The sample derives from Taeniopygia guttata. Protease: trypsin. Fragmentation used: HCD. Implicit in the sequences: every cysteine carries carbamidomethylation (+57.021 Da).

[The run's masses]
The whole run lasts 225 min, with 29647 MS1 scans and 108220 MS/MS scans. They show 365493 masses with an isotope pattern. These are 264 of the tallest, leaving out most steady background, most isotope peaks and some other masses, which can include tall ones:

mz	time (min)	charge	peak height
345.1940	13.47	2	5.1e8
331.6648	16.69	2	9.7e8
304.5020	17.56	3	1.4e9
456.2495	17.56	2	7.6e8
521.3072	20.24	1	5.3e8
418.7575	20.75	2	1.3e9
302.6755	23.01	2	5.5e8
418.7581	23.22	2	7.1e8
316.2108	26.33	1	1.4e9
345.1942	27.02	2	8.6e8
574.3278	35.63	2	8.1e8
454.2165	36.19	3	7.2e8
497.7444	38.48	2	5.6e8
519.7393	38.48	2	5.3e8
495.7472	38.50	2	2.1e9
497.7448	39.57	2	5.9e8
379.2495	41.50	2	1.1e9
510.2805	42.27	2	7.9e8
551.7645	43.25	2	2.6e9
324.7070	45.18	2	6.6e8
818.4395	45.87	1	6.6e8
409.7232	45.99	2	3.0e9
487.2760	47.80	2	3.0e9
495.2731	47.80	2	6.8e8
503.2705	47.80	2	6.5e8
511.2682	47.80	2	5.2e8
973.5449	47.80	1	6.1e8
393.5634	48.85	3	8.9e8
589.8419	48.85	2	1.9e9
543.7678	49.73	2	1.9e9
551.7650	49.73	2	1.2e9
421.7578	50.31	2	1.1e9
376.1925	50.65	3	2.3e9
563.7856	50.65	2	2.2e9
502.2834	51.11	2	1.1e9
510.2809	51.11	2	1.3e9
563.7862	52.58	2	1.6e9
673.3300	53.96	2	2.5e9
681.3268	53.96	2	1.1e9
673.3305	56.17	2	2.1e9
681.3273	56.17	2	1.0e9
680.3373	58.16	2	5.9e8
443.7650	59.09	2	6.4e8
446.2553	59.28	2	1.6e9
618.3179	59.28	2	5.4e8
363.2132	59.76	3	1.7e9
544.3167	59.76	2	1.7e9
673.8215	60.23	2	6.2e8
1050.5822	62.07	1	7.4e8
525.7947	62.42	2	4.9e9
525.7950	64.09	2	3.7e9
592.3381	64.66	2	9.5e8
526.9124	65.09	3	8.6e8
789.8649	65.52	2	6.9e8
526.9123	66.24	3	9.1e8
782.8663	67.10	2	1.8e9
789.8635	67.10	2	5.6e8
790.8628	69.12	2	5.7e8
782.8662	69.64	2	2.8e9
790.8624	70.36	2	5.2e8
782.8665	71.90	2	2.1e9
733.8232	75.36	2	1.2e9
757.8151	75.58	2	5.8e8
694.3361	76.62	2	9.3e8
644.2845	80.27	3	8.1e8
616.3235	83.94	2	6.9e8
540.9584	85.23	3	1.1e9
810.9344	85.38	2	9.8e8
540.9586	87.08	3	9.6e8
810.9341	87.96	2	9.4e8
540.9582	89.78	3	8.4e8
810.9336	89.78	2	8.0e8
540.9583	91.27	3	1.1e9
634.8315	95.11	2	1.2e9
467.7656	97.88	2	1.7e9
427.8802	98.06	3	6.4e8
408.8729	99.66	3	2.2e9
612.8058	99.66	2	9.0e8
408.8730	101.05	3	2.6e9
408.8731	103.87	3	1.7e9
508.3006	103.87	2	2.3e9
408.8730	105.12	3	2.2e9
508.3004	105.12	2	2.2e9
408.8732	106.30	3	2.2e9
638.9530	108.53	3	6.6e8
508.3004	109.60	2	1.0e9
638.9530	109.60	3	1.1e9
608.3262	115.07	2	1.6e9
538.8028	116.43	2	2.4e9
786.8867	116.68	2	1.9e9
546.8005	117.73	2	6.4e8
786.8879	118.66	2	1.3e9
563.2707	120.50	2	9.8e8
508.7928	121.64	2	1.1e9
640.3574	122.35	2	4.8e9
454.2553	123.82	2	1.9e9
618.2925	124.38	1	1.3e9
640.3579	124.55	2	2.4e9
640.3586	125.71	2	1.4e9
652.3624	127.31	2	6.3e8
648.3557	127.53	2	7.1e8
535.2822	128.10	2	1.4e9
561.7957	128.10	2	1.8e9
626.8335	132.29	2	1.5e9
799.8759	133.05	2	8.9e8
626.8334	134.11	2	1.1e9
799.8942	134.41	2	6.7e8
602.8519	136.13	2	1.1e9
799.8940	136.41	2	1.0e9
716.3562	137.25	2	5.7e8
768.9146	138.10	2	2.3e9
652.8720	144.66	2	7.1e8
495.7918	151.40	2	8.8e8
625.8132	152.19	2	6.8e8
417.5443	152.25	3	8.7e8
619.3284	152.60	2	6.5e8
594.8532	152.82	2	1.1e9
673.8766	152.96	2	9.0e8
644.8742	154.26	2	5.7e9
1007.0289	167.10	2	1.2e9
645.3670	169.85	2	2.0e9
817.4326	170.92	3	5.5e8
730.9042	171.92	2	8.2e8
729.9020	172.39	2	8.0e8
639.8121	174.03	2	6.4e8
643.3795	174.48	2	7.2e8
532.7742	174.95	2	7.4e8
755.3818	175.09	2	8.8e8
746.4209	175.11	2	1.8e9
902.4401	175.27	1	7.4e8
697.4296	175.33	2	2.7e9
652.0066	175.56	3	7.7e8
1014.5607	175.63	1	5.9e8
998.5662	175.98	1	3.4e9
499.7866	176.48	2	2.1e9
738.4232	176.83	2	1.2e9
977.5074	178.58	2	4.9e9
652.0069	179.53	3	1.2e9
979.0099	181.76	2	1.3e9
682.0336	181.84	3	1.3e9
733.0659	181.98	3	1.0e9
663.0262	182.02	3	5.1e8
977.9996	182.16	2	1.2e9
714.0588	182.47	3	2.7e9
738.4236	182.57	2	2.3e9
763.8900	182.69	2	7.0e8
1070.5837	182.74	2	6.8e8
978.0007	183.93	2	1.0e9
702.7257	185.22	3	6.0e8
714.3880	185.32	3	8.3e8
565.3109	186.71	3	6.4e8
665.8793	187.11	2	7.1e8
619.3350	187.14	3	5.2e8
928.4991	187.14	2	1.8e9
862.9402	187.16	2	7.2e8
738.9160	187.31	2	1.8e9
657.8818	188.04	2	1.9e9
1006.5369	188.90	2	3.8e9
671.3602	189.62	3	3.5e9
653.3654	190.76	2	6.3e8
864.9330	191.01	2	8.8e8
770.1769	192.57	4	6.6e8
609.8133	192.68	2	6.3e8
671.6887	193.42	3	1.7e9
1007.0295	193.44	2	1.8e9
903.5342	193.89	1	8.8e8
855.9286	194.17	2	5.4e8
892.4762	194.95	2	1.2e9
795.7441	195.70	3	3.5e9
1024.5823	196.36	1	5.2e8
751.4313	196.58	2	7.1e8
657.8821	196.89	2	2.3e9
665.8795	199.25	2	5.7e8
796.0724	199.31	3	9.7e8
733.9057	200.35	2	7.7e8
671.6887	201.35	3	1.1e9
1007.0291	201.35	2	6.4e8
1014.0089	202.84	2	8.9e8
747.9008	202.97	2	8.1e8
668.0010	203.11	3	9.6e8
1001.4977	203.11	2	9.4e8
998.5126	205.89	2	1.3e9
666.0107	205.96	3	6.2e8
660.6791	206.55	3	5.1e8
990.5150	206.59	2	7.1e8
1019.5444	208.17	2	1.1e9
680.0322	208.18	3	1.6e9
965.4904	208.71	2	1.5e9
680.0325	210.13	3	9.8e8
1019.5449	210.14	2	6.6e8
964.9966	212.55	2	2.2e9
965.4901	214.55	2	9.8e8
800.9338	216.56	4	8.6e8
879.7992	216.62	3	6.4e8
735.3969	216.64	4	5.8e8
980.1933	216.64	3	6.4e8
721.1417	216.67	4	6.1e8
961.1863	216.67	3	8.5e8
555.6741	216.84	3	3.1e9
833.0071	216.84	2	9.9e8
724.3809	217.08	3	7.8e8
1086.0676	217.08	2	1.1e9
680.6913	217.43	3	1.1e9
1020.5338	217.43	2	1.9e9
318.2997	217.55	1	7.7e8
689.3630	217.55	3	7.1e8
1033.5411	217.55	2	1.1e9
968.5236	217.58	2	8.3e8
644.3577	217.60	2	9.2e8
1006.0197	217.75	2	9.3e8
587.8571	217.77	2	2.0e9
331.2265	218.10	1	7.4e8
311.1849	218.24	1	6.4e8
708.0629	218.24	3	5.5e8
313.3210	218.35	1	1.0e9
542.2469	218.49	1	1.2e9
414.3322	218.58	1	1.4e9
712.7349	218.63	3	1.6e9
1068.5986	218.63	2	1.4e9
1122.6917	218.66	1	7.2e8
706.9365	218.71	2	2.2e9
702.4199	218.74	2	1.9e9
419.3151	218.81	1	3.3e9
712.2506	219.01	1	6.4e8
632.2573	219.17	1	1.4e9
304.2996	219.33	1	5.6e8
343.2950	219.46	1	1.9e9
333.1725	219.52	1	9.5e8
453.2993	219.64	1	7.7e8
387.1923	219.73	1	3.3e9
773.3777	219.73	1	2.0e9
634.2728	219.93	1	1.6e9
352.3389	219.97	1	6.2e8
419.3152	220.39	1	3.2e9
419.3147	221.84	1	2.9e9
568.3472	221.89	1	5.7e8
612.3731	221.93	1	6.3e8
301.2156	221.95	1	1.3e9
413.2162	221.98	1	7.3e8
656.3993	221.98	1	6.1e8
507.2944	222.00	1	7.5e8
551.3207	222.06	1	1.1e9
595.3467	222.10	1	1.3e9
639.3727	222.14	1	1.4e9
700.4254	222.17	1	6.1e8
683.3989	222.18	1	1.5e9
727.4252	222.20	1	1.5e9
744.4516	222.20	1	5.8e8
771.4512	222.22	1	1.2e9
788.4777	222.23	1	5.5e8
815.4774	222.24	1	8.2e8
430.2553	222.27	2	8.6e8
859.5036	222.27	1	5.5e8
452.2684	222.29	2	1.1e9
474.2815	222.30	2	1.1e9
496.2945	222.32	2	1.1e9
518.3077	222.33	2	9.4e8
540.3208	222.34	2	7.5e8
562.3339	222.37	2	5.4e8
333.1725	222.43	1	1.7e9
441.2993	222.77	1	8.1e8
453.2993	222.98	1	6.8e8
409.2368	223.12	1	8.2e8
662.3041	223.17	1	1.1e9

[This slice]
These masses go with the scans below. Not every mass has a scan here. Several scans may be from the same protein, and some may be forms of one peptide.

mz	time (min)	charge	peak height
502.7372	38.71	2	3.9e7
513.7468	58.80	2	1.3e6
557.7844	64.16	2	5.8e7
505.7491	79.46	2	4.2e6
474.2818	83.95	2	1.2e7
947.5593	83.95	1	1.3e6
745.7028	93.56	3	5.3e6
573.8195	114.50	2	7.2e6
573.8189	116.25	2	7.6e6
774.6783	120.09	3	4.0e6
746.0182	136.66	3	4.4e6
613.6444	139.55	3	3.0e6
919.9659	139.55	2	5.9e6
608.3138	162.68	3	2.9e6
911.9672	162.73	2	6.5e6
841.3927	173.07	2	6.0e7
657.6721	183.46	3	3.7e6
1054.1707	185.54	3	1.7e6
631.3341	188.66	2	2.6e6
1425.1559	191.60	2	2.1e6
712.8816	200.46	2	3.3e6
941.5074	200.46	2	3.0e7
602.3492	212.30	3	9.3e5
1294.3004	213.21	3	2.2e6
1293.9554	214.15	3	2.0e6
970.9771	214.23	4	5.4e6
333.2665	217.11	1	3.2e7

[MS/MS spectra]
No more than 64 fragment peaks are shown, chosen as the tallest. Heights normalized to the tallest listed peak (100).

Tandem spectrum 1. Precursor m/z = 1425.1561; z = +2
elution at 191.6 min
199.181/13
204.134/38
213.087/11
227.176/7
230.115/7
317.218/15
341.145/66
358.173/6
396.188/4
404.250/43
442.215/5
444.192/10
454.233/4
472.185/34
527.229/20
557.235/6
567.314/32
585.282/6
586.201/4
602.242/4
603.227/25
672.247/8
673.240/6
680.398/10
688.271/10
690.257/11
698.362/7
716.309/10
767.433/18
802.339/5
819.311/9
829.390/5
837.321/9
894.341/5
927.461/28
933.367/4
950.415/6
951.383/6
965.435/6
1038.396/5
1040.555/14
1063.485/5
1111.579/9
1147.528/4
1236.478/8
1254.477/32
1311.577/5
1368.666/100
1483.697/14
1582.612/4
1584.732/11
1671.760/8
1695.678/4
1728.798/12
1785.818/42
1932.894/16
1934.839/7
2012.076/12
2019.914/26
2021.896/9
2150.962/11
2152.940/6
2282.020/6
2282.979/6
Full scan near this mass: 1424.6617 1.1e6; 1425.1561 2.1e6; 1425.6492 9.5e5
Fragment matches: no assignments
Likeliest peptide: unknown

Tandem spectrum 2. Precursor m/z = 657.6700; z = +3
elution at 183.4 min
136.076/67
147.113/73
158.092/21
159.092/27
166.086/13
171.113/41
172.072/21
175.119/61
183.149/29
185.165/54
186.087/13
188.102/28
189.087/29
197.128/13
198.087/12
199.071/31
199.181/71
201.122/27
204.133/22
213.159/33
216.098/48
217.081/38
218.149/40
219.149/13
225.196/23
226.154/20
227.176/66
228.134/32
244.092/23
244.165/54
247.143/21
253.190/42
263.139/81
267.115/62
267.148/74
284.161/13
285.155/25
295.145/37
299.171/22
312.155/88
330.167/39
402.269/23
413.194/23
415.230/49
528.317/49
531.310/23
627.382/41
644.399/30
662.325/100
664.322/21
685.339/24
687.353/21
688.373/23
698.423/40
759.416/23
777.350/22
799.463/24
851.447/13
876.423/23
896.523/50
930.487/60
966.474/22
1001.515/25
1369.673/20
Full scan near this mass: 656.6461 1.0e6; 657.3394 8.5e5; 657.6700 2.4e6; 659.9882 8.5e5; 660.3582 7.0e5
Fragment matches: 147.113 is y1; 189.087 is a2; 199.071 is b2-H2O; 201.122 is y2-NH3; 217.081 is b2; 218.149 is y2; 285.155 is internal VQG; 299.171 is internal QGL; 312.155 is b3-H2O; 330.167 is b3; 402.269 is y4; 531.310 is y5; 627.382 is y6-NH3; 644.399 is y6; 759.416 is y7; 930.487 is y9; 1001.515 is y10
Likeliest peptide: DTIVQGLNEAGNDLEAIAK 99%

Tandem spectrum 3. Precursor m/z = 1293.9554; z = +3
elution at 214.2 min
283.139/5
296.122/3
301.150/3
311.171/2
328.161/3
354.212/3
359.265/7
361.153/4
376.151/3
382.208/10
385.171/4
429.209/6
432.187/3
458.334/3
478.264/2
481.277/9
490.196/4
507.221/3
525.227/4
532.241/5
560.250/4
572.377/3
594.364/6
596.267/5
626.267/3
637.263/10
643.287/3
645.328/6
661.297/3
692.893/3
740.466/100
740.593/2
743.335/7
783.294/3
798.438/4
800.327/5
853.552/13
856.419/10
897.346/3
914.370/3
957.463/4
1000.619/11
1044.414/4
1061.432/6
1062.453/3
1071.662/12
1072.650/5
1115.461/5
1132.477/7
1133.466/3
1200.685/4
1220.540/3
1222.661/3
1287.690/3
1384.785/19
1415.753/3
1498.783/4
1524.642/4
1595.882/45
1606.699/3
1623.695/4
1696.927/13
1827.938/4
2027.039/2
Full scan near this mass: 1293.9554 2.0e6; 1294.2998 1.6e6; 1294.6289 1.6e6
Fragment matches: 283.139 is internal PAN; 301.150 is internal TQA; 328.161 is internal QAQ; 359.265 is y3; 361.153 is internal QMT; 376.151 is b3; 382.208 is internal PANV; 385.171 is internal PSEA; 429.209 is internal TQAQ; 458.334 is y4; 481.277 is internal PANVV; 490.196 is b4; 525.227 is internal PNPSE; 532.241 is internal PSEAF; 572.377 is y5; 594.364 is internal PANVVL; 596.267 is internal PNPSEA; 637.263 is b5; 692.893 is y13++; 740.466 is y7; 783.294 is b6-NH3; 798.438 is y15++; 800.327 is b6; 853.552 is y8; 897.346 is b7-NH3; 914.370 is b7; 1000.619 is y9; 1044.414 is b8-NH3; 1061.432 is b8; 1071.662 is y10; 1115.461 is b9-NH3; 1132.477 is b9; 1200.685 is y11; 1384.785 is y13; 1524.642 is b13; 1595.882 is y15; 1606.699 is b14-NH3; 1623.695 is b14; 1696.927 is y16; 1827.938 is y17; 2027.039 is y19
Likeliest peptide: M(ox)LDNFYNFASSFAVTQAQMTPNPSEAFIPANVVLK at M+1 50%; or M(ox)LDNFYNFASSFAVTQ(deam)AQMTPNPSEAFIPANVVLK 35%; or M(ox)LDNFYNFASSFAVTQAQ(deam)MTPNPSEAFIPANVVLK 15%
Deamidation and a 13C precursor both add about 1 Da.

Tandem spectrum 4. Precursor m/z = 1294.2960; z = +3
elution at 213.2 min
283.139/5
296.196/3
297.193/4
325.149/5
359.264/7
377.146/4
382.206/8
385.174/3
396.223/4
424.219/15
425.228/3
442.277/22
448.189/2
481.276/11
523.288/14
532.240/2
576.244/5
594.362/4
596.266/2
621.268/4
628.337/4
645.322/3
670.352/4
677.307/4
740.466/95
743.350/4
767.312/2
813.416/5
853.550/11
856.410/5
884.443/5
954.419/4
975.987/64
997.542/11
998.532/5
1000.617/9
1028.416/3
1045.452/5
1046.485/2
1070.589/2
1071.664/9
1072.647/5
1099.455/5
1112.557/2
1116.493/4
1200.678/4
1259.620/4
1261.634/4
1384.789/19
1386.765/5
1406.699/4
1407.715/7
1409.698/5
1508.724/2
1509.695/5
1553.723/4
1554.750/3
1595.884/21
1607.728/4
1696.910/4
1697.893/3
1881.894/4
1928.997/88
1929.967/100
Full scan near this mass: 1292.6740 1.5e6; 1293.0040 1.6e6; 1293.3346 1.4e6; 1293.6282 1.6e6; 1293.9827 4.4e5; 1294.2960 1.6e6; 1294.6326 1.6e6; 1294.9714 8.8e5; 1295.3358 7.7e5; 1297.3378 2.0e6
Fragment matches: 283.139 is internal PAN; 359.264 is y3; 377.146 is internal DNF; 382.206 is internal PANV; 385.174 is internal PSEA; 396.223 is internal IPAN; 448.189 is internal AQM(ox)T; 481.276 is internal PANVV; 532.240 is internal PSEAF; 594.362 is internal PANVVL; 596.266 is internal PNPSEA; 621.268 is b5; 645.322 is internal PSEAFI; 740.466 is y7; 767.312 is b6-NH3; 853.550 is y8; 1000.617 is y9; 1028.416 is b8-NH3; 1045.452 is b8; 1071.664 is y10; 1099.455 is b9-NH3; 1116.493 is b9; 1200.678 is y11; 1384.789 is y13; 1595.884 is y15; 1607.728 is b14; 1696.910 is y16
Likeliest peptide: MLDNFYNFASSFAVTQAQM(ox)TPNPSEAFIPANVVLK at M+2 75%; or MLDNFYNFASSFAVTQAQ(deam)M(ox)TPNPSEAFIPANVVLK at M+1 5%; or MLDNFYNFASSFAVTQ(deam)AQM(ox)TPNPSEAFIPANVVLK at M+1 5%
Deamidation and a 13C precursor both add about 1 Da.

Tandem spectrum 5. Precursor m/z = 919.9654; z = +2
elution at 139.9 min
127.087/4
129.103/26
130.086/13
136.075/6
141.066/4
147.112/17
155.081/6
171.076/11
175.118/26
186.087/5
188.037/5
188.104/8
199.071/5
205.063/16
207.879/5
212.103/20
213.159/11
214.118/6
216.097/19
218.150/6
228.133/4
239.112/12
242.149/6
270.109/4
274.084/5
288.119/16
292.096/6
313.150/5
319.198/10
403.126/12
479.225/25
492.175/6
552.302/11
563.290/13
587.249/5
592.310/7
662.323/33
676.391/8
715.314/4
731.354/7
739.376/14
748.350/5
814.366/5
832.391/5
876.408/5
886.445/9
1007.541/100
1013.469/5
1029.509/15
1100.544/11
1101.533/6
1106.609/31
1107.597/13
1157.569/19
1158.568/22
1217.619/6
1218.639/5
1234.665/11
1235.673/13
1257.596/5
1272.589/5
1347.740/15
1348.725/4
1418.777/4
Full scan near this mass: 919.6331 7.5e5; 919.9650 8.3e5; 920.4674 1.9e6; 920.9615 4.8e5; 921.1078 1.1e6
Fragment matches: 129.103 is y1-H2O; 130.086 is y1-NH3; 136.075 is imm. Y; 141.066 is b2-CH4SO; 147.112 is y1; 205.063 is b2; 270.109 is internal SEA-H2O; 274.084 is b3-H2O; 288.119 is internal SEA; 292.096 is b3; 403.126 is b4-H2O; 492.175 is b5; 552.302 is y4; 587.249 is b6-H2O; 715.314 is b7-H2O; 814.366 is b8-H2O; 832.391 is b8; 1007.541 is y9; 1106.609 is y10; 1234.665 is y11; 1235.673 is y11 13C; 1347.740 is y12; 1418.777 is y13
Likeliest peptide: GM(ox)SEALQVPASTVEYLK 99%

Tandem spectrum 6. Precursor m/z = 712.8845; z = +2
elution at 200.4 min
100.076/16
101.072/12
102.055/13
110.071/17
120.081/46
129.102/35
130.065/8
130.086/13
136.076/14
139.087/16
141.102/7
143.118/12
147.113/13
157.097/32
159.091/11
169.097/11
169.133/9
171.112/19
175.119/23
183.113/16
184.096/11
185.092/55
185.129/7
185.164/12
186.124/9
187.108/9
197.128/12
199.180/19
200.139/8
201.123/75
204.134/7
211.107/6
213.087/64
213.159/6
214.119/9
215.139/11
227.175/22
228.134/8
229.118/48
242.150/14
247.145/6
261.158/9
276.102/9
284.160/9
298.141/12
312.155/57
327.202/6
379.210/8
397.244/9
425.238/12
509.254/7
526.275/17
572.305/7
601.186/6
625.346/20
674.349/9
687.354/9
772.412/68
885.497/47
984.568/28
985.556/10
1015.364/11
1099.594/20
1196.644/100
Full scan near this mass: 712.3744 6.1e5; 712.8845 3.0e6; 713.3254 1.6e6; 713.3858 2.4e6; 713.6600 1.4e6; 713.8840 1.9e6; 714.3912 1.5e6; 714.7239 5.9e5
Fragment matches: 100.076 is a1; 120.081 is imm. F; 175.119 is y1; 185.092 is internal PD-CO; 185.164 is internal VI-CO; 201.123 is a2; 211.107 is b2-H2O; 213.087 is internal PD; 213.159 is internal VI; 229.118 is b2; 247.145 is internal FV; 261.158 is internal IF; 312.155 is internal PDV; 379.210 is y3; 425.238 is internal PDVI; 509.254 is y4-NH3; 526.275 is y4; 572.305 is internal PDVIF; 625.346 is y5; 772.412 is y6; 885.497 is y7; 984.568 is y8; 1099.594 is y9; 1196.644 is y10
Likeliest peptide: (+26)-TTPDVIFVFGFR 80%

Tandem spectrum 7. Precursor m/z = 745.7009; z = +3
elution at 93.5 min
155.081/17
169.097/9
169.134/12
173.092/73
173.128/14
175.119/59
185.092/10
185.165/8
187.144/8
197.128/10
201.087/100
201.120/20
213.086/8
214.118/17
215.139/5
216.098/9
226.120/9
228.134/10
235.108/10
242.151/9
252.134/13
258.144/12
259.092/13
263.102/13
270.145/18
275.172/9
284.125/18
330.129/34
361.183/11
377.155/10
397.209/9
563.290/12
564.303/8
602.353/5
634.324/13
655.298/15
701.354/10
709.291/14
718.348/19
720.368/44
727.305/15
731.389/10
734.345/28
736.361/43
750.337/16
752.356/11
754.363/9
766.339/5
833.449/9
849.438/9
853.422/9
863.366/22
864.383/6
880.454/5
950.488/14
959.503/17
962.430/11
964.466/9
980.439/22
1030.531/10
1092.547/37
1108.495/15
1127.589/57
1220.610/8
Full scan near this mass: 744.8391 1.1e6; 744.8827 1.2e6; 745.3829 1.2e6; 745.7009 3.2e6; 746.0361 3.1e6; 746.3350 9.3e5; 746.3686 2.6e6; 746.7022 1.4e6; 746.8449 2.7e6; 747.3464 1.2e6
Fragment matches: 213.086 is b2-H2O; 258.144 is y2-NH3; 275.172 is y2; 284.125 is internal PAD; 397.209 is internal PADL; 564.303 is y10++; 602.353 is y5; 709.291 is b7-H2O; 727.305 is b7; 731.389 is y6; 863.366 is b9-H2O; 959.503 is y8; 962.430 is b10-H2O; 980.439 is b10; 1030.531 is y9; 1108.495 is b11; 1127.589 is y10
Likeliest peptide: ETGTNHSPGVQPADLEEVVQK 90%

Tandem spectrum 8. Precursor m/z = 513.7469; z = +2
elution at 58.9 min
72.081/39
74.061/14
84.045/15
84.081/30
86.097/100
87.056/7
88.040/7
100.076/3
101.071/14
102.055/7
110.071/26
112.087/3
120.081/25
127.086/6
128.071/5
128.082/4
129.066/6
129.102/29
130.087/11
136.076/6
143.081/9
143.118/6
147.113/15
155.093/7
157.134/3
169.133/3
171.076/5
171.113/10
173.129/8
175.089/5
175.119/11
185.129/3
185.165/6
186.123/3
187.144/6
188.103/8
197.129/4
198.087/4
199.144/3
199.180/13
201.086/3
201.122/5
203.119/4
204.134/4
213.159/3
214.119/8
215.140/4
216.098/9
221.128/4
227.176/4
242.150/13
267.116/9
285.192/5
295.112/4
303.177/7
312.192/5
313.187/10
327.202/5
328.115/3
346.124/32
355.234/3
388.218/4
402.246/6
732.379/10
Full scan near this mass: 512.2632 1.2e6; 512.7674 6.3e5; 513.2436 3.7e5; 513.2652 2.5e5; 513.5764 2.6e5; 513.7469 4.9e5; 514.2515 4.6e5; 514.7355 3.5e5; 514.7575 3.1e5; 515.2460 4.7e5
Fragment matches: 72.081 is imm. V; 86.097 is imm. L/I; 112.087 is imm. R-NH3; 120.081 is imm. F; 175.119 is y1; 267.116 is a2; 295.112 is b2; 303.177 is y3; 402.246 is y4; 732.379 is y7
Likeliest peptide: M(ox)FGCLVAGR 95%

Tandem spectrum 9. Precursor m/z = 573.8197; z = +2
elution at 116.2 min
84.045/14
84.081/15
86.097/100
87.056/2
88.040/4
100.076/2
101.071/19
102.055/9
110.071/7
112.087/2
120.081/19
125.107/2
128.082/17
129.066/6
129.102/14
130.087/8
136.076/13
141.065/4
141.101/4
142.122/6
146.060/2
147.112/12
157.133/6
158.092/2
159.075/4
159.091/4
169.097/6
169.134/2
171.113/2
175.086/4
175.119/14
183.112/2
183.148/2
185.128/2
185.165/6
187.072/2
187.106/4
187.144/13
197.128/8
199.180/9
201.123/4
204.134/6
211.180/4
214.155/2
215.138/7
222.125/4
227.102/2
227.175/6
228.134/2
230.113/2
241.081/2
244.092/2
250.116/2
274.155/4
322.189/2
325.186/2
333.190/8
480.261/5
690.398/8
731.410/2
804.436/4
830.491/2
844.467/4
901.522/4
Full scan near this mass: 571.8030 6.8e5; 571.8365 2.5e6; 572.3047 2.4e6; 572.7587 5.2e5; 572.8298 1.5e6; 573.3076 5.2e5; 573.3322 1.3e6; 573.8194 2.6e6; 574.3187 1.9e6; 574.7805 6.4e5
Fragment matches: 84.045 is imm. Q-NH3; 84.081 is imm. K-NH3; 86.097 is imm. L/I; 87.056 is imm. N; 101.071 is imm. Q; 120.081 is imm. F; 129.102 is y1-H2O; 130.087 is y1-NH3; 147.112 is y1; 159.091 is imm. W; 187.144 is a2; 197.128 is b2-H2O; 215.138 is b2; 230.113 is internal TQ; 325.186 is b3-H2O; 333.190 is y2; 480.261 is y3; 690.398 is y5; 804.436 is y6
Likeliest peptide: LTQNPLFWK 99%

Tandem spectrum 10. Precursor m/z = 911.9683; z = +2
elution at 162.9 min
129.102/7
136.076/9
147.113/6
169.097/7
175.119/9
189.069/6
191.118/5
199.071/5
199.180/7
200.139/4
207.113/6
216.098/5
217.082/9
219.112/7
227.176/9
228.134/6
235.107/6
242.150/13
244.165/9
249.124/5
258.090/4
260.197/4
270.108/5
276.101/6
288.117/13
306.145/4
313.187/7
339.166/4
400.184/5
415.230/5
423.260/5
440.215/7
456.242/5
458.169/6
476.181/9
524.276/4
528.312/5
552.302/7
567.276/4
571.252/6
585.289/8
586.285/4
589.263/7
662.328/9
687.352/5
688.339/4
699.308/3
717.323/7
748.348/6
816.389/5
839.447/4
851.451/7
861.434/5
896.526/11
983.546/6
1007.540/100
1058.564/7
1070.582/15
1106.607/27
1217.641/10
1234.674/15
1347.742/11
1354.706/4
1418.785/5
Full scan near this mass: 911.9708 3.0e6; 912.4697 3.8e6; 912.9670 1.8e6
Against scan 5, the neutral mass is about 15.99 Da lighter. Shared peaks include scan 5's y1, y4, y9, y10, y11, y12 and y13. Shifted by that mass: scan 5's b2 to 189.069, b3 to 276.101, b5 to 476.181, b8 to 816.389.
Fragment matches: 129.102 is y1-H2O; 136.076 is imm. Y; 147.113 is y1; 169.097 is internal PA; 189.069 is b2; 199.071 is internal SE-H2O; 200.139 is internal QV-CO; 217.082 is internal SE; 228.134 is internal QV; 242.150 is internal LQ; 258.090 is b3-H2O; 260.197 is y2; 270.108 is internal SEA-H2O; 276.101 is b3; 288.117 is internal SEA; 313.187 is internal ALQ; 423.260 is y3; 456.242 is internal PASTV; 458.169 is b5-H2O; 476.181 is b5; 552.302 is y4; 571.252 is b6-H2O; 585.289 is internal PASTVE; 589.263 is b6; 699.308 is b7-H2O; 717.323 is b7; 816.389 is b8; 839.447 is y7; 1007.540 is y9; 1106.607 is y10; 1217.641 is y11-NH3; 1234.674 is y11; 1347.742 is y12; 1418.785 is y13
Likeliest peptide: GMSEALQVPASTVEYLK 99%

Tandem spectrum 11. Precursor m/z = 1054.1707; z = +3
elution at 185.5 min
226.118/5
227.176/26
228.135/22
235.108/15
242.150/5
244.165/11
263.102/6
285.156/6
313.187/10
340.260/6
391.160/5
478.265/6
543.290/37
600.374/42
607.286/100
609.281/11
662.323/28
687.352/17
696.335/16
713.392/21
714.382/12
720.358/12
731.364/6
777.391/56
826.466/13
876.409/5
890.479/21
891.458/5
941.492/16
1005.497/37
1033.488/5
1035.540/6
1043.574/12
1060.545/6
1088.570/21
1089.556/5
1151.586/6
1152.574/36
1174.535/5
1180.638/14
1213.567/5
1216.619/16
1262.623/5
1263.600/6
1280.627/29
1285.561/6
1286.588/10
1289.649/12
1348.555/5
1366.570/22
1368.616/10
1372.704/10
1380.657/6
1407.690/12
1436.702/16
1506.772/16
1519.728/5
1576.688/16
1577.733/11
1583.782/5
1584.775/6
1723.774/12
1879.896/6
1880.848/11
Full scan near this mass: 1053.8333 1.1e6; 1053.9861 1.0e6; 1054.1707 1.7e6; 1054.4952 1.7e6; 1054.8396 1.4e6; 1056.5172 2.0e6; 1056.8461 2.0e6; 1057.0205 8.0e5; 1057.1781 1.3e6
Fragment matches: 228.135 is internal VQ; 235.108 is internal FD-CO; 263.102 is internal FD; 285.156 is internal GVQ; 313.187 is internal KPS; 391.160 is internal QFD; 543.290 is y5-CH4SO; 607.286 is y5; 696.335 is b6; 713.392 is y7-CH4SO; 720.358 is y6; 777.391 is y7; 890.479 is y8; 1005.497 is y9; 1088.570 is y10-CH4SO; 1152.574 is y10; 1262.623 is y11-H2O; 1263.600 is y11-NH3; 1280.627 is y11; 1348.555 is b13-H2O; 1366.570 is b13; 1436.702 is y13; 1576.688 is b15; 1583.782 is y14; 1584.775 is y14 13C; 1723.774 is b16; 1879.896 is b18
Likeliest peptide: YGYKPSPPN(deam)GCGSPLFGVQFDIGIPSM(ox)TR at M+1 90%

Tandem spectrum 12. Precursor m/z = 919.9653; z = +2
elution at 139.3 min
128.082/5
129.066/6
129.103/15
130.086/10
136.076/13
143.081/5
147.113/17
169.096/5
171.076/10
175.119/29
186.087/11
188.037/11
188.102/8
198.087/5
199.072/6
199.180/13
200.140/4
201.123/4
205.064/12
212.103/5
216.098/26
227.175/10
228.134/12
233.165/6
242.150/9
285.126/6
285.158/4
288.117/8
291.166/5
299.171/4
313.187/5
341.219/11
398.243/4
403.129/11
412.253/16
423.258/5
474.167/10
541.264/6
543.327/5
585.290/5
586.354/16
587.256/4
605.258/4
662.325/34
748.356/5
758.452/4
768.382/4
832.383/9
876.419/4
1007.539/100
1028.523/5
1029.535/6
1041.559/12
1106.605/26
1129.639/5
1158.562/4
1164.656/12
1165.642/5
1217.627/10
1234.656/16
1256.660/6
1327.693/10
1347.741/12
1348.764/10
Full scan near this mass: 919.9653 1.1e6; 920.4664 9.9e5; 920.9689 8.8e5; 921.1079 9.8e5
The same precursor as scan 5. The peaks in common include scan 5's b2, b8, y1, y9, y10, y11 and y12.
Fragment matches: 129.103 is y1-H2O; 130.086 is y1-NH3; 136.076 is imm. Y; 147.113 is y1; 205.064 is b2; 288.117 is internal SEA; 313.187 is internal ALQ; 341.219 is internal LQV; 403.129 is b4-H2O; 412.253 is internal ALQV; 423.258 is y3; 474.167 is b5-H2O; 541.264 is b6-CH4SO; 585.290 is internal PASTVE; 605.258 is b6; 768.382 is b8-CH4SO; 832.383 is b8; 1007.539 is y9; 1106.605 is y10; 1217.627 is y11-NH3; 1234.656 is y11; 1347.741 is y12
Likeliest peptide: GM(ox)SEALQVPASTVEYLK 90%

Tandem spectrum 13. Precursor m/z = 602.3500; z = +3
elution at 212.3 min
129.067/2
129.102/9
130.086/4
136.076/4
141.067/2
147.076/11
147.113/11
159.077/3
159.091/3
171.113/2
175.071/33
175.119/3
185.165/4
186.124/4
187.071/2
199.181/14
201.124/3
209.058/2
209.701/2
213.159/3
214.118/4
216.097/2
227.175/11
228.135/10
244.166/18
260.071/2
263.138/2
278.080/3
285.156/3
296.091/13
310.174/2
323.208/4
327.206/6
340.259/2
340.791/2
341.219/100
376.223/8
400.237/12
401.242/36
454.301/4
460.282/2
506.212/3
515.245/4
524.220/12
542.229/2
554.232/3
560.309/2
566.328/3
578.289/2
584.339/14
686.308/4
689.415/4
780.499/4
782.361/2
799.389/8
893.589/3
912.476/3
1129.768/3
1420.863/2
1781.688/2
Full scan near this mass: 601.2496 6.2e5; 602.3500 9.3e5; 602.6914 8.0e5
Fragment matches: 129.102 is y1-H2O; 130.086 is y1-NH3; 147.113 is y1; 159.077 is a2; 171.113 is y3++; 187.071 is b2; 244.166 is y2; 285.156 is internal NLG; 323.208 is y3-H2O; 340.259 is internal ILL; 341.219 is y3; 454.301 is y4; 515.245 is b5; 686.308 is b7; 780.499 is y7; 782.361 is b8-NH3; 799.389 is b8; 893.589 is y8; 912.476 is b9
Likeliest peptide: ADTNLGNILLNVLIPPK 90%

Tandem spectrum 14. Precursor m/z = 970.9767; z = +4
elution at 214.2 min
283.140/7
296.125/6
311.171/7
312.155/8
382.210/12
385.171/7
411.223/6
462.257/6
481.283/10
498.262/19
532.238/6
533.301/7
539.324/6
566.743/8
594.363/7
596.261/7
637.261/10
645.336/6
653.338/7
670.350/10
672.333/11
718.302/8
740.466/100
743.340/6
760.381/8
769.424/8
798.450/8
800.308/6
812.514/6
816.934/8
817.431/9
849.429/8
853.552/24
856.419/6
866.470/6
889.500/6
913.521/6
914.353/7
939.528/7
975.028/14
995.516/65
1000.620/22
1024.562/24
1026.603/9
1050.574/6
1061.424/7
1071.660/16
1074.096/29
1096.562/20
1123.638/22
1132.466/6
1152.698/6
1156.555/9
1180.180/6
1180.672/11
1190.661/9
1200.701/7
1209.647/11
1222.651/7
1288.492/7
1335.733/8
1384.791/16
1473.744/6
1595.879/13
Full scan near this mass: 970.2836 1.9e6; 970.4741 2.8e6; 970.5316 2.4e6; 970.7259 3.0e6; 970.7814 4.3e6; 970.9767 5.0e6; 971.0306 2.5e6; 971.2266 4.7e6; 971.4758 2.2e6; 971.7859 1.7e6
Fragment matches: 283.140 is internal PAN; 312.155 is b3-CH4SO; 382.210 is internal PANV; 385.171 is internal PSEA; 532.238 is internal PSEAF; 594.363 is internal PANVVL; 637.261 is b5; 740.466 is y7; 798.450 is y15++; 853.552 is y8; 914.353 is b7; 1000.620 is y9; 1061.424 is b8; 1071.660 is y10; 1132.466 is b9; 1200.701 is y11; 1384.791 is y13; 1595.879 is y15
Likeliest peptide: M(ox)LDNFYNFASSFAVTQAQMTPNPSEAFIPANVVLK at M+2 85%

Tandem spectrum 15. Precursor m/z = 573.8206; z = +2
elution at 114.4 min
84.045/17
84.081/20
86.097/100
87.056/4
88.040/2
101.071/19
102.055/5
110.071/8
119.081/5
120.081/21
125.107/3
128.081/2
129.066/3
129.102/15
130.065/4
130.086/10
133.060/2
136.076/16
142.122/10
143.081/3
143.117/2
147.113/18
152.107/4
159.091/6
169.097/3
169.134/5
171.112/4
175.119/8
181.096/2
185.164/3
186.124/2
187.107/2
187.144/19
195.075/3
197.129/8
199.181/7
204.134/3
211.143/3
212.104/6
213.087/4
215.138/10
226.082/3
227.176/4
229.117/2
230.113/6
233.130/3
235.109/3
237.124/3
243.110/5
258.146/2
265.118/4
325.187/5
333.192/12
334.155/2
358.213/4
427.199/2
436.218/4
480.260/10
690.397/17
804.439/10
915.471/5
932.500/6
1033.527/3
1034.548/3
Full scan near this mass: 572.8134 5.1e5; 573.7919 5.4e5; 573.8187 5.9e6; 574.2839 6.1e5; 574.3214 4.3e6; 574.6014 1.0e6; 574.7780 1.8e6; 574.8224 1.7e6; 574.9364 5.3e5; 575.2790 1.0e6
Same precursor as scan 9, but 2 min earlier. Recurring here: that scan's b2, y1, y2, y3, y5 and y6.
Fragment matches: 84.045 is imm. Q-NH3; 84.081 is imm. K-NH3; 86.097 is imm. L/I; 87.056 is imm. N; 101.071 is imm. Q; 120.081 is imm. F; 129.102 is y1-H2O; 130.086 is y1-NH3; 147.113 is y1; 159.091 is imm. W; 187.144 is a2; 197.129 is b2-H2O; 211.143 is internal PL; 212.104 is internal NP; 215.138 is b2; 230.113 is internal TQ; 243.110 is internal QN; 325.187 is b3-H2O; 333.192 is y2; 334.155 is internal FW; 358.213 is internal PLF; 480.260 is y3; 690.397 is y5; 804.439 is y6; 915.471 is y7-NH3; 932.500 is y7
Likeliest peptide: LTQNPLFWK 99%

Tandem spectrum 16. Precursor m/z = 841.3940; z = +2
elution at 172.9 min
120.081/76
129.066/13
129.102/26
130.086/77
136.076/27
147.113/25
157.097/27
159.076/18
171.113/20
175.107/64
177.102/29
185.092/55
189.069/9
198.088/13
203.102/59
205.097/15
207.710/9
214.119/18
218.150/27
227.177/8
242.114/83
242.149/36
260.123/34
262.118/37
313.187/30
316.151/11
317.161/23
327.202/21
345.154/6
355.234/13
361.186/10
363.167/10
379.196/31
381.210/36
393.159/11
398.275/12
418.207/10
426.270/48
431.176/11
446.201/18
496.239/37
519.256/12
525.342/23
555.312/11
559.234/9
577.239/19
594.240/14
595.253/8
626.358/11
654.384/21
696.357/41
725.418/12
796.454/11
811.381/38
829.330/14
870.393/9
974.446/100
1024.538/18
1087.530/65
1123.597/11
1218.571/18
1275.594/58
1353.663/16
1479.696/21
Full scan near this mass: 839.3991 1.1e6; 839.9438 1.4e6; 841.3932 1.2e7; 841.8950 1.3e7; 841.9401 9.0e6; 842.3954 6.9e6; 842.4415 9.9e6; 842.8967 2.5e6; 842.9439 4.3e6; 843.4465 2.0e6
Fragment matches: 120.081 is imm. F; 129.102 is y1-H2O; 130.086 is y1-NH3; 136.076 is imm. Y; 147.113 is y1; 159.076 is internal TG; 175.107 is a2; 177.102 is internal GF-CO; 185.092 is b2-H2O; 189.069 is internal GM; 203.102 is b2; 205.097 is internal GF; 218.150 is y2; 242.114 is b3-H2O; 260.123 is b3; 262.118 is internal GFG; 316.151 is internal DSL; 363.167 is internal TGFG; 381.210 is y3; 393.159 is internal GFGM; 431.176 is internal DSLD; 446.201 is b5-H2O; 496.239 is y4; 577.239 is b6-H2O; 595.253 is b6; 696.357 is y6; 811.381 is y7; 974.446 is y8; 1087.530 is y9; 1218.571 is y10; 1275.594 is y11; 1479.696 is y13
Likeliest peptide: TTGFGMIYDSLDYAK 99%

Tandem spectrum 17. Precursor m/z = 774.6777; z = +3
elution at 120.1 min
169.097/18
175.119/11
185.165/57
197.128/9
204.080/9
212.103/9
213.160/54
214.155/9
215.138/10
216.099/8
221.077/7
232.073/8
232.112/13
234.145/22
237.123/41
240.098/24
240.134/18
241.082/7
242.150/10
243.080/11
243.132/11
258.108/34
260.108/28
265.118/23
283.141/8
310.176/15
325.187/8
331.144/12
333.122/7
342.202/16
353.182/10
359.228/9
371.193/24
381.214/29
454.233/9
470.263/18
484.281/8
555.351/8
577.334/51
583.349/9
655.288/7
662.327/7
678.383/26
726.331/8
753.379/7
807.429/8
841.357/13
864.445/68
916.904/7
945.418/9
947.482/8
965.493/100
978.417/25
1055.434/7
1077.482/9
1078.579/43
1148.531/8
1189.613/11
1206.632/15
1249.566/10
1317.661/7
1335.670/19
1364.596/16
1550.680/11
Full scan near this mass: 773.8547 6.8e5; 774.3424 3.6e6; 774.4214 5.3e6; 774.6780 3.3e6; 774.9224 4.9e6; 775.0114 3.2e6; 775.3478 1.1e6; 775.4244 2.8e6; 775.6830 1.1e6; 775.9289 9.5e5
Fragment matches: 232.112 is a2; 260.108 is b2; 310.176 is y2; 331.144 is b3; 655.288 is y5; 726.331 is y6; 841.357 is y7; 916.904 is y16++; 945.418 is y17++; 978.417 is y8; 1055.434 is b10-NH3; 1077.482 is y9; 1148.531 is y10; 1249.566 is y11; 1364.596 is y12; 1550.680 is y13
Likeliest peptide: VCATGPNAWDTAVHDASEEYK at M+1 99%

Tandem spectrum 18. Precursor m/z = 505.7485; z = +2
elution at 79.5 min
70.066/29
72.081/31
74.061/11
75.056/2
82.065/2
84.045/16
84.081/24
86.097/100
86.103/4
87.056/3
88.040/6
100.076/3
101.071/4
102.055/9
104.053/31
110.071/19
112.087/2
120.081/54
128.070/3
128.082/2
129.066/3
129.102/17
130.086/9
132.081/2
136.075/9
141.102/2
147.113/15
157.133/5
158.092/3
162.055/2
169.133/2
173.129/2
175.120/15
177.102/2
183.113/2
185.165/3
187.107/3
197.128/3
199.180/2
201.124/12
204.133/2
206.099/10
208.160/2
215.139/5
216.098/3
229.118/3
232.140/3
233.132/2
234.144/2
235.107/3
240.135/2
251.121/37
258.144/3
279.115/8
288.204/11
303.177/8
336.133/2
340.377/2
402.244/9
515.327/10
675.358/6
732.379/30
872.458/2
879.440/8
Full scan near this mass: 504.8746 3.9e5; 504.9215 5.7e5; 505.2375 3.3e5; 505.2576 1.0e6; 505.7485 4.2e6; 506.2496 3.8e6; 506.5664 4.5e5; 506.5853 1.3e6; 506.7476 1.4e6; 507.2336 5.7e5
Compared with scan 8, the neutral mass is about 16.00 Da lighter. Recurring here: that scan's y1, y3, y4 and y7. Moved by the same mass: scan 8's b2 to 279.115.
Fragment matches: 72.081 is imm. V; 86.097 is imm. L/I; 101.071 is internal AG-CO; 104.053 is imm. M; 112.087 is imm. R-NH3; 120.081 is imm. F; 129.066 is internal AG; 158.092 is y1-NH3; 175.120 is y1; 232.140 is y2; 251.121 is a2; 279.115 is b2; 303.177 is y3; 336.133 is b3; 402.244 is y4; 515.327 is y5; 675.358 is y6; 732.379 is y7; 879.440 is y8
Likeliest peptide: MFGCLVAGR 99%

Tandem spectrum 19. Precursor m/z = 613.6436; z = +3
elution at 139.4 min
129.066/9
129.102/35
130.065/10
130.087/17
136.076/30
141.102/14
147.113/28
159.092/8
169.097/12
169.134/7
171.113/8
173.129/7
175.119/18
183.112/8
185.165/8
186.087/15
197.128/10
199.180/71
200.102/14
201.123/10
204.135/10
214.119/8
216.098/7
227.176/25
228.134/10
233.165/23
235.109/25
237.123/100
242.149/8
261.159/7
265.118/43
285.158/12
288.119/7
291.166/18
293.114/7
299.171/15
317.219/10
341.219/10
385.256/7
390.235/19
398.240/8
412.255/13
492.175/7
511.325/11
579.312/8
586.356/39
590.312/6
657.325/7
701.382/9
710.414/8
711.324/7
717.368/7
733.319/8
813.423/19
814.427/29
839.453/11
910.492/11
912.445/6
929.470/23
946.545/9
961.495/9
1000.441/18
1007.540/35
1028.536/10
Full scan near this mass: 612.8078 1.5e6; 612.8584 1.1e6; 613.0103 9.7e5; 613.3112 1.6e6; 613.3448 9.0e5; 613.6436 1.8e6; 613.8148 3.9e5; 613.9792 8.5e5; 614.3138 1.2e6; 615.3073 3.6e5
The same neutral mass as scan 5, at another charge and at about the same time. Shared peaks include that scan's b5, y1 and y9.
Fragment matches: 129.102 is y1-H2O; 130.087 is y1-NH3; 136.076 is imm. Y; 147.113 is y1; 492.175 is b5; 701.382 is y13-NH3++; 733.319 is b7; 839.453 is y7; 910.492 is y8; 1007.540 is y9
Likeliest peptide: GM(ox)SEALQVPASTVEYLK 90%
Another precursor seems to contribute: LINAVAQVVNNDPVVGSK (3+), giving 227.176 is b2; 291.166 is y3; 341.219 is b3; 390.235 is y4; 412.255 is b4; 511.325 is b5; 586.356 is y6; 929.470 is y9; 1028.536 is y10

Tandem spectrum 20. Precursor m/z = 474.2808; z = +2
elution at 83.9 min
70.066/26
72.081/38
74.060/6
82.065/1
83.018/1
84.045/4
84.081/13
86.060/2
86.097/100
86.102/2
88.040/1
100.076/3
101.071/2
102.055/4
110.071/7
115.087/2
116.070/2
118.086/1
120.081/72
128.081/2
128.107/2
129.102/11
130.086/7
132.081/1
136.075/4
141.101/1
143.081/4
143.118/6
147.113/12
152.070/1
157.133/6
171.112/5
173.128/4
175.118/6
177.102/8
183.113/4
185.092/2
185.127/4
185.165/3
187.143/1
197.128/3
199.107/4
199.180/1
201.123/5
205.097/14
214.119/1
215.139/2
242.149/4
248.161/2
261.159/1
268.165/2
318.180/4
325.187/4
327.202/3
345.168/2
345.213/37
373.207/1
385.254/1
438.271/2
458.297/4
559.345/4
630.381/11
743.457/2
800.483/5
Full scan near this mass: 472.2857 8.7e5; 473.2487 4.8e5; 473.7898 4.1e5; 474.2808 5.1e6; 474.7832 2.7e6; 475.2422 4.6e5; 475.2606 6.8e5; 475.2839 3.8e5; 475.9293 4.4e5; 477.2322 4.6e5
Fragment matches: 70.066 is imm. P; 74.060 is imm. T; 84.081 is imm. K-NH3; 86.097 is imm. L/I; 120.081 is imm. F; 129.102 is y1-H2O; 130.086 is y1-NH3; 143.118 is internal GL-CO; 147.113 is y1; 157.133 is internal LA-CO; 171.112 is internal GL; 177.102 is a2; 185.127 is internal LA; 187.143 is internal TI-CO; 197.128 is internal TI-H2O; 199.107 is internal PT; 205.097 is b2; 215.139 is internal TI; 242.149 is internal GLA; 248.161 is y2; 318.180 is b3; 327.202 is y3-H2O; 345.213 is y3; 458.297 is y4; 559.345 is y5; 630.381 is y6; 800.483 is y8
Likeliest peptide: FGLATIPTK 99%

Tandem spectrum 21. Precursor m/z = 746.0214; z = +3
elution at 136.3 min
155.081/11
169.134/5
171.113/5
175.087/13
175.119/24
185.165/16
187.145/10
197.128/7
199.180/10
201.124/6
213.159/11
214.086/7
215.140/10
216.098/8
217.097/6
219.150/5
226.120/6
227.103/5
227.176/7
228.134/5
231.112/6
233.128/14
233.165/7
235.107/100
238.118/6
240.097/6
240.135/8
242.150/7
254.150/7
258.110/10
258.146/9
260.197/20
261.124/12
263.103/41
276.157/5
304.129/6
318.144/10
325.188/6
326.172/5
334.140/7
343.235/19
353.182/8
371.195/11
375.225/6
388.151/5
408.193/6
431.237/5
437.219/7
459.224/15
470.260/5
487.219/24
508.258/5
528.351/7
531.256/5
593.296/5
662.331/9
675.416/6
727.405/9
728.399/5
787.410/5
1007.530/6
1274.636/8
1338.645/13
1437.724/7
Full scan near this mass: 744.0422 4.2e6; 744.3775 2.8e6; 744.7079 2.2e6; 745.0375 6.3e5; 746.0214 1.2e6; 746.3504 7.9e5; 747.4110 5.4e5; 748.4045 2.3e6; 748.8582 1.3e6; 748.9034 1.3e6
Fragment matches: 226.120 is internal AGP; 235.107 is a2; 263.103 is b2; 318.144 is internal GPY; 334.140 is b3; 343.235 is y3; 408.193 is internal PYF; 528.351 is y5; 675.416 is y6; 1007.530 is y9; 1274.636 is y12-CH4SO; 1338.645 is y12; 1437.724 is y13
Likeliest peptide: DFAGPYFVSEDNM(ox)AFGKPVK at M+1 90%

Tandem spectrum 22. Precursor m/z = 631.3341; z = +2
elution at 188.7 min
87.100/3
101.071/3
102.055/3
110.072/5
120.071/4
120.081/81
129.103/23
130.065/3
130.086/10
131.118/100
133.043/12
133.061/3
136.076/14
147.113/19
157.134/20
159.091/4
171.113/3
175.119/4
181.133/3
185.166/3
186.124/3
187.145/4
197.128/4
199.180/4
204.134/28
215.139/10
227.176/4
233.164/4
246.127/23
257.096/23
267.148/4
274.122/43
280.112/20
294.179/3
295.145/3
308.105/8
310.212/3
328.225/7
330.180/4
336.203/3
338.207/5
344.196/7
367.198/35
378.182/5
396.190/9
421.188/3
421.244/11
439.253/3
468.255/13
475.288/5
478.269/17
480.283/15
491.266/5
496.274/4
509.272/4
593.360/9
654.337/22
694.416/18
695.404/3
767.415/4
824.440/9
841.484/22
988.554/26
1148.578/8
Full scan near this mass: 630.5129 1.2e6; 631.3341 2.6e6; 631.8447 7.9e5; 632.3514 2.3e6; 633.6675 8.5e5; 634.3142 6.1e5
Fragment matches: 120.081 is imm. F; 129.103 is y1-H2O; 130.086 is y1-NH3; 133.043 is imm. C(cam); 136.076 is imm. Y; 147.113 is y1; 186.124 is y2-H2O; 187.145 is internal TL-CO; 197.128 is internal TL-H2O; 199.180 is internal LL-CO; 204.134 is y2; 215.139 is internal TL; 227.176 is internal LL; 246.127 is a2; 267.148 is internal FF-CO; 274.122 is b2; 280.112 is internal CF-CO; 295.145 is internal FF; 308.105 is internal CF; 310.212 is internal TLL-H2O; 328.225 is internal TLL; 367.198 is y3; 378.182 is internal FFT-H2O; 396.190 is internal FFT; 421.188 is b3; 421.244 is y7++; 475.288 is internal FTLL; 480.283 is y4; 509.272 is internal FFTL; 593.360 is y5; 694.416 is y6; 824.440 is y7-NH3; 841.484 is y7; 988.554 is y8; 1148.578 is y9
Likeliest peptide: LCFFTLLYGK 99%

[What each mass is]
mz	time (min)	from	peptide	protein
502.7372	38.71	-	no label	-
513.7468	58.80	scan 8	M(ox)FGCLVAGR	HIKESHI
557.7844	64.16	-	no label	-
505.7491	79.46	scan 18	MFGCLVAGR	HIKESHI
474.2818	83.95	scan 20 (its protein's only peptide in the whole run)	FGLATIPTK	SAP domain containing ribonucleoprotein (A0A674H0B6) (rests on one peptide)
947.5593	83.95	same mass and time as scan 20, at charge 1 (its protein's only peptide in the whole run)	FGLATIPTK	SAP domain containing ribonucleoprotein (A0A674H0B6) (rests on one peptide)
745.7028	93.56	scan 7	ETGTNHSPGVQPADLEEVVQK	AAMDC
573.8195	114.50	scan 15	LTQNPLFWK	HIKESHI
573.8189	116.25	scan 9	LTQNPLFWK	HIKESHI
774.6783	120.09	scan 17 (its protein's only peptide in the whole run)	VCATGPNAWDTAVHDASEEYK at M+1	WDTC1 (rests on one peptide)
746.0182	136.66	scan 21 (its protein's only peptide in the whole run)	DFAGPYFVSEDNM(ox)AFGKPVK at M+1	WDTC1 (rests on one peptide)
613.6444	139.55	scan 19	GM(ox)SEALQVPASTVEYLK	AAMDC
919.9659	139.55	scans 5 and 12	GM(ox)SEALQVPASTVEYLK	AAMDC
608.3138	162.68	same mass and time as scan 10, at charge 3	GMSEALQVPASTVEYLK	AAMDC
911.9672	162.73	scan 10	GMSEALQVPASTVEYLK	AAMDC
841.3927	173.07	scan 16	TTGFGMIYDSLDYAK	RPS24
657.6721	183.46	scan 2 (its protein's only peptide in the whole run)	DTIVQGLNEAGNDLEAIAK	BZW2 (rests on one peptide)
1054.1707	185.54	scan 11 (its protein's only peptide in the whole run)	YGYKPSPPN(deam)GCGSPLFGVQFDIGIPSM(ox)TR at M+1	PLA2G12A (rests on one peptide)
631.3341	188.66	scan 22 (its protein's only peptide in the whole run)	LCFFTLLYGK	WDTC1 (rests on one peptide)
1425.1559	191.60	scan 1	no label	-
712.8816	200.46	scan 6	(+26)-TTPDVIFVFGFR (uncertain)	RPS24, if the peptide is right
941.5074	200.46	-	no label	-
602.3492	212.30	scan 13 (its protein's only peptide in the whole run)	ADTNLGNILLNVLIPPK	NUP50 (rests on one peptide)
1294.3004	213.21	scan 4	MLDNFYNFASSFAVTQAQM(ox)TPNPSEAFIPANVVLK at M+2 (uncertain)	HIKESHI
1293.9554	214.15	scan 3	M(ox)LDNFYNFASSFAVTQAQMTPNPSEAFIPANVVLK at M+1 (uncertain)	HIKESHI
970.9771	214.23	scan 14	M(ox)LDNFYNFASSFAVTQAQMTPNPSEAFIPANVVLK at M+2	HIKESHI
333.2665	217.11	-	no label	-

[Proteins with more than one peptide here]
- Scans 3, 4, 8, 9, 14, 15 and 18: 3 peptides of Protein Hikeshi (HIKESHI, A0A674HGX7). These scans cover residues 1-9, 163-197 and 206-214 of its 215 residues.
- Scans 5, 7, 10, 12 and 19: 2 peptides of Mth938 domain-containing protein (AAMDC, H0ZS18). These scans cover residues 40-60 and 70-86 of its 122 residues.
- Scans 17, 21 and 22: 3 peptides of WD and tetratricopeptide repeats 1 (WDTC1, A0A674H8S2). These scans cover residues 53-72, 81-101 and 136-145 of its 186 residues.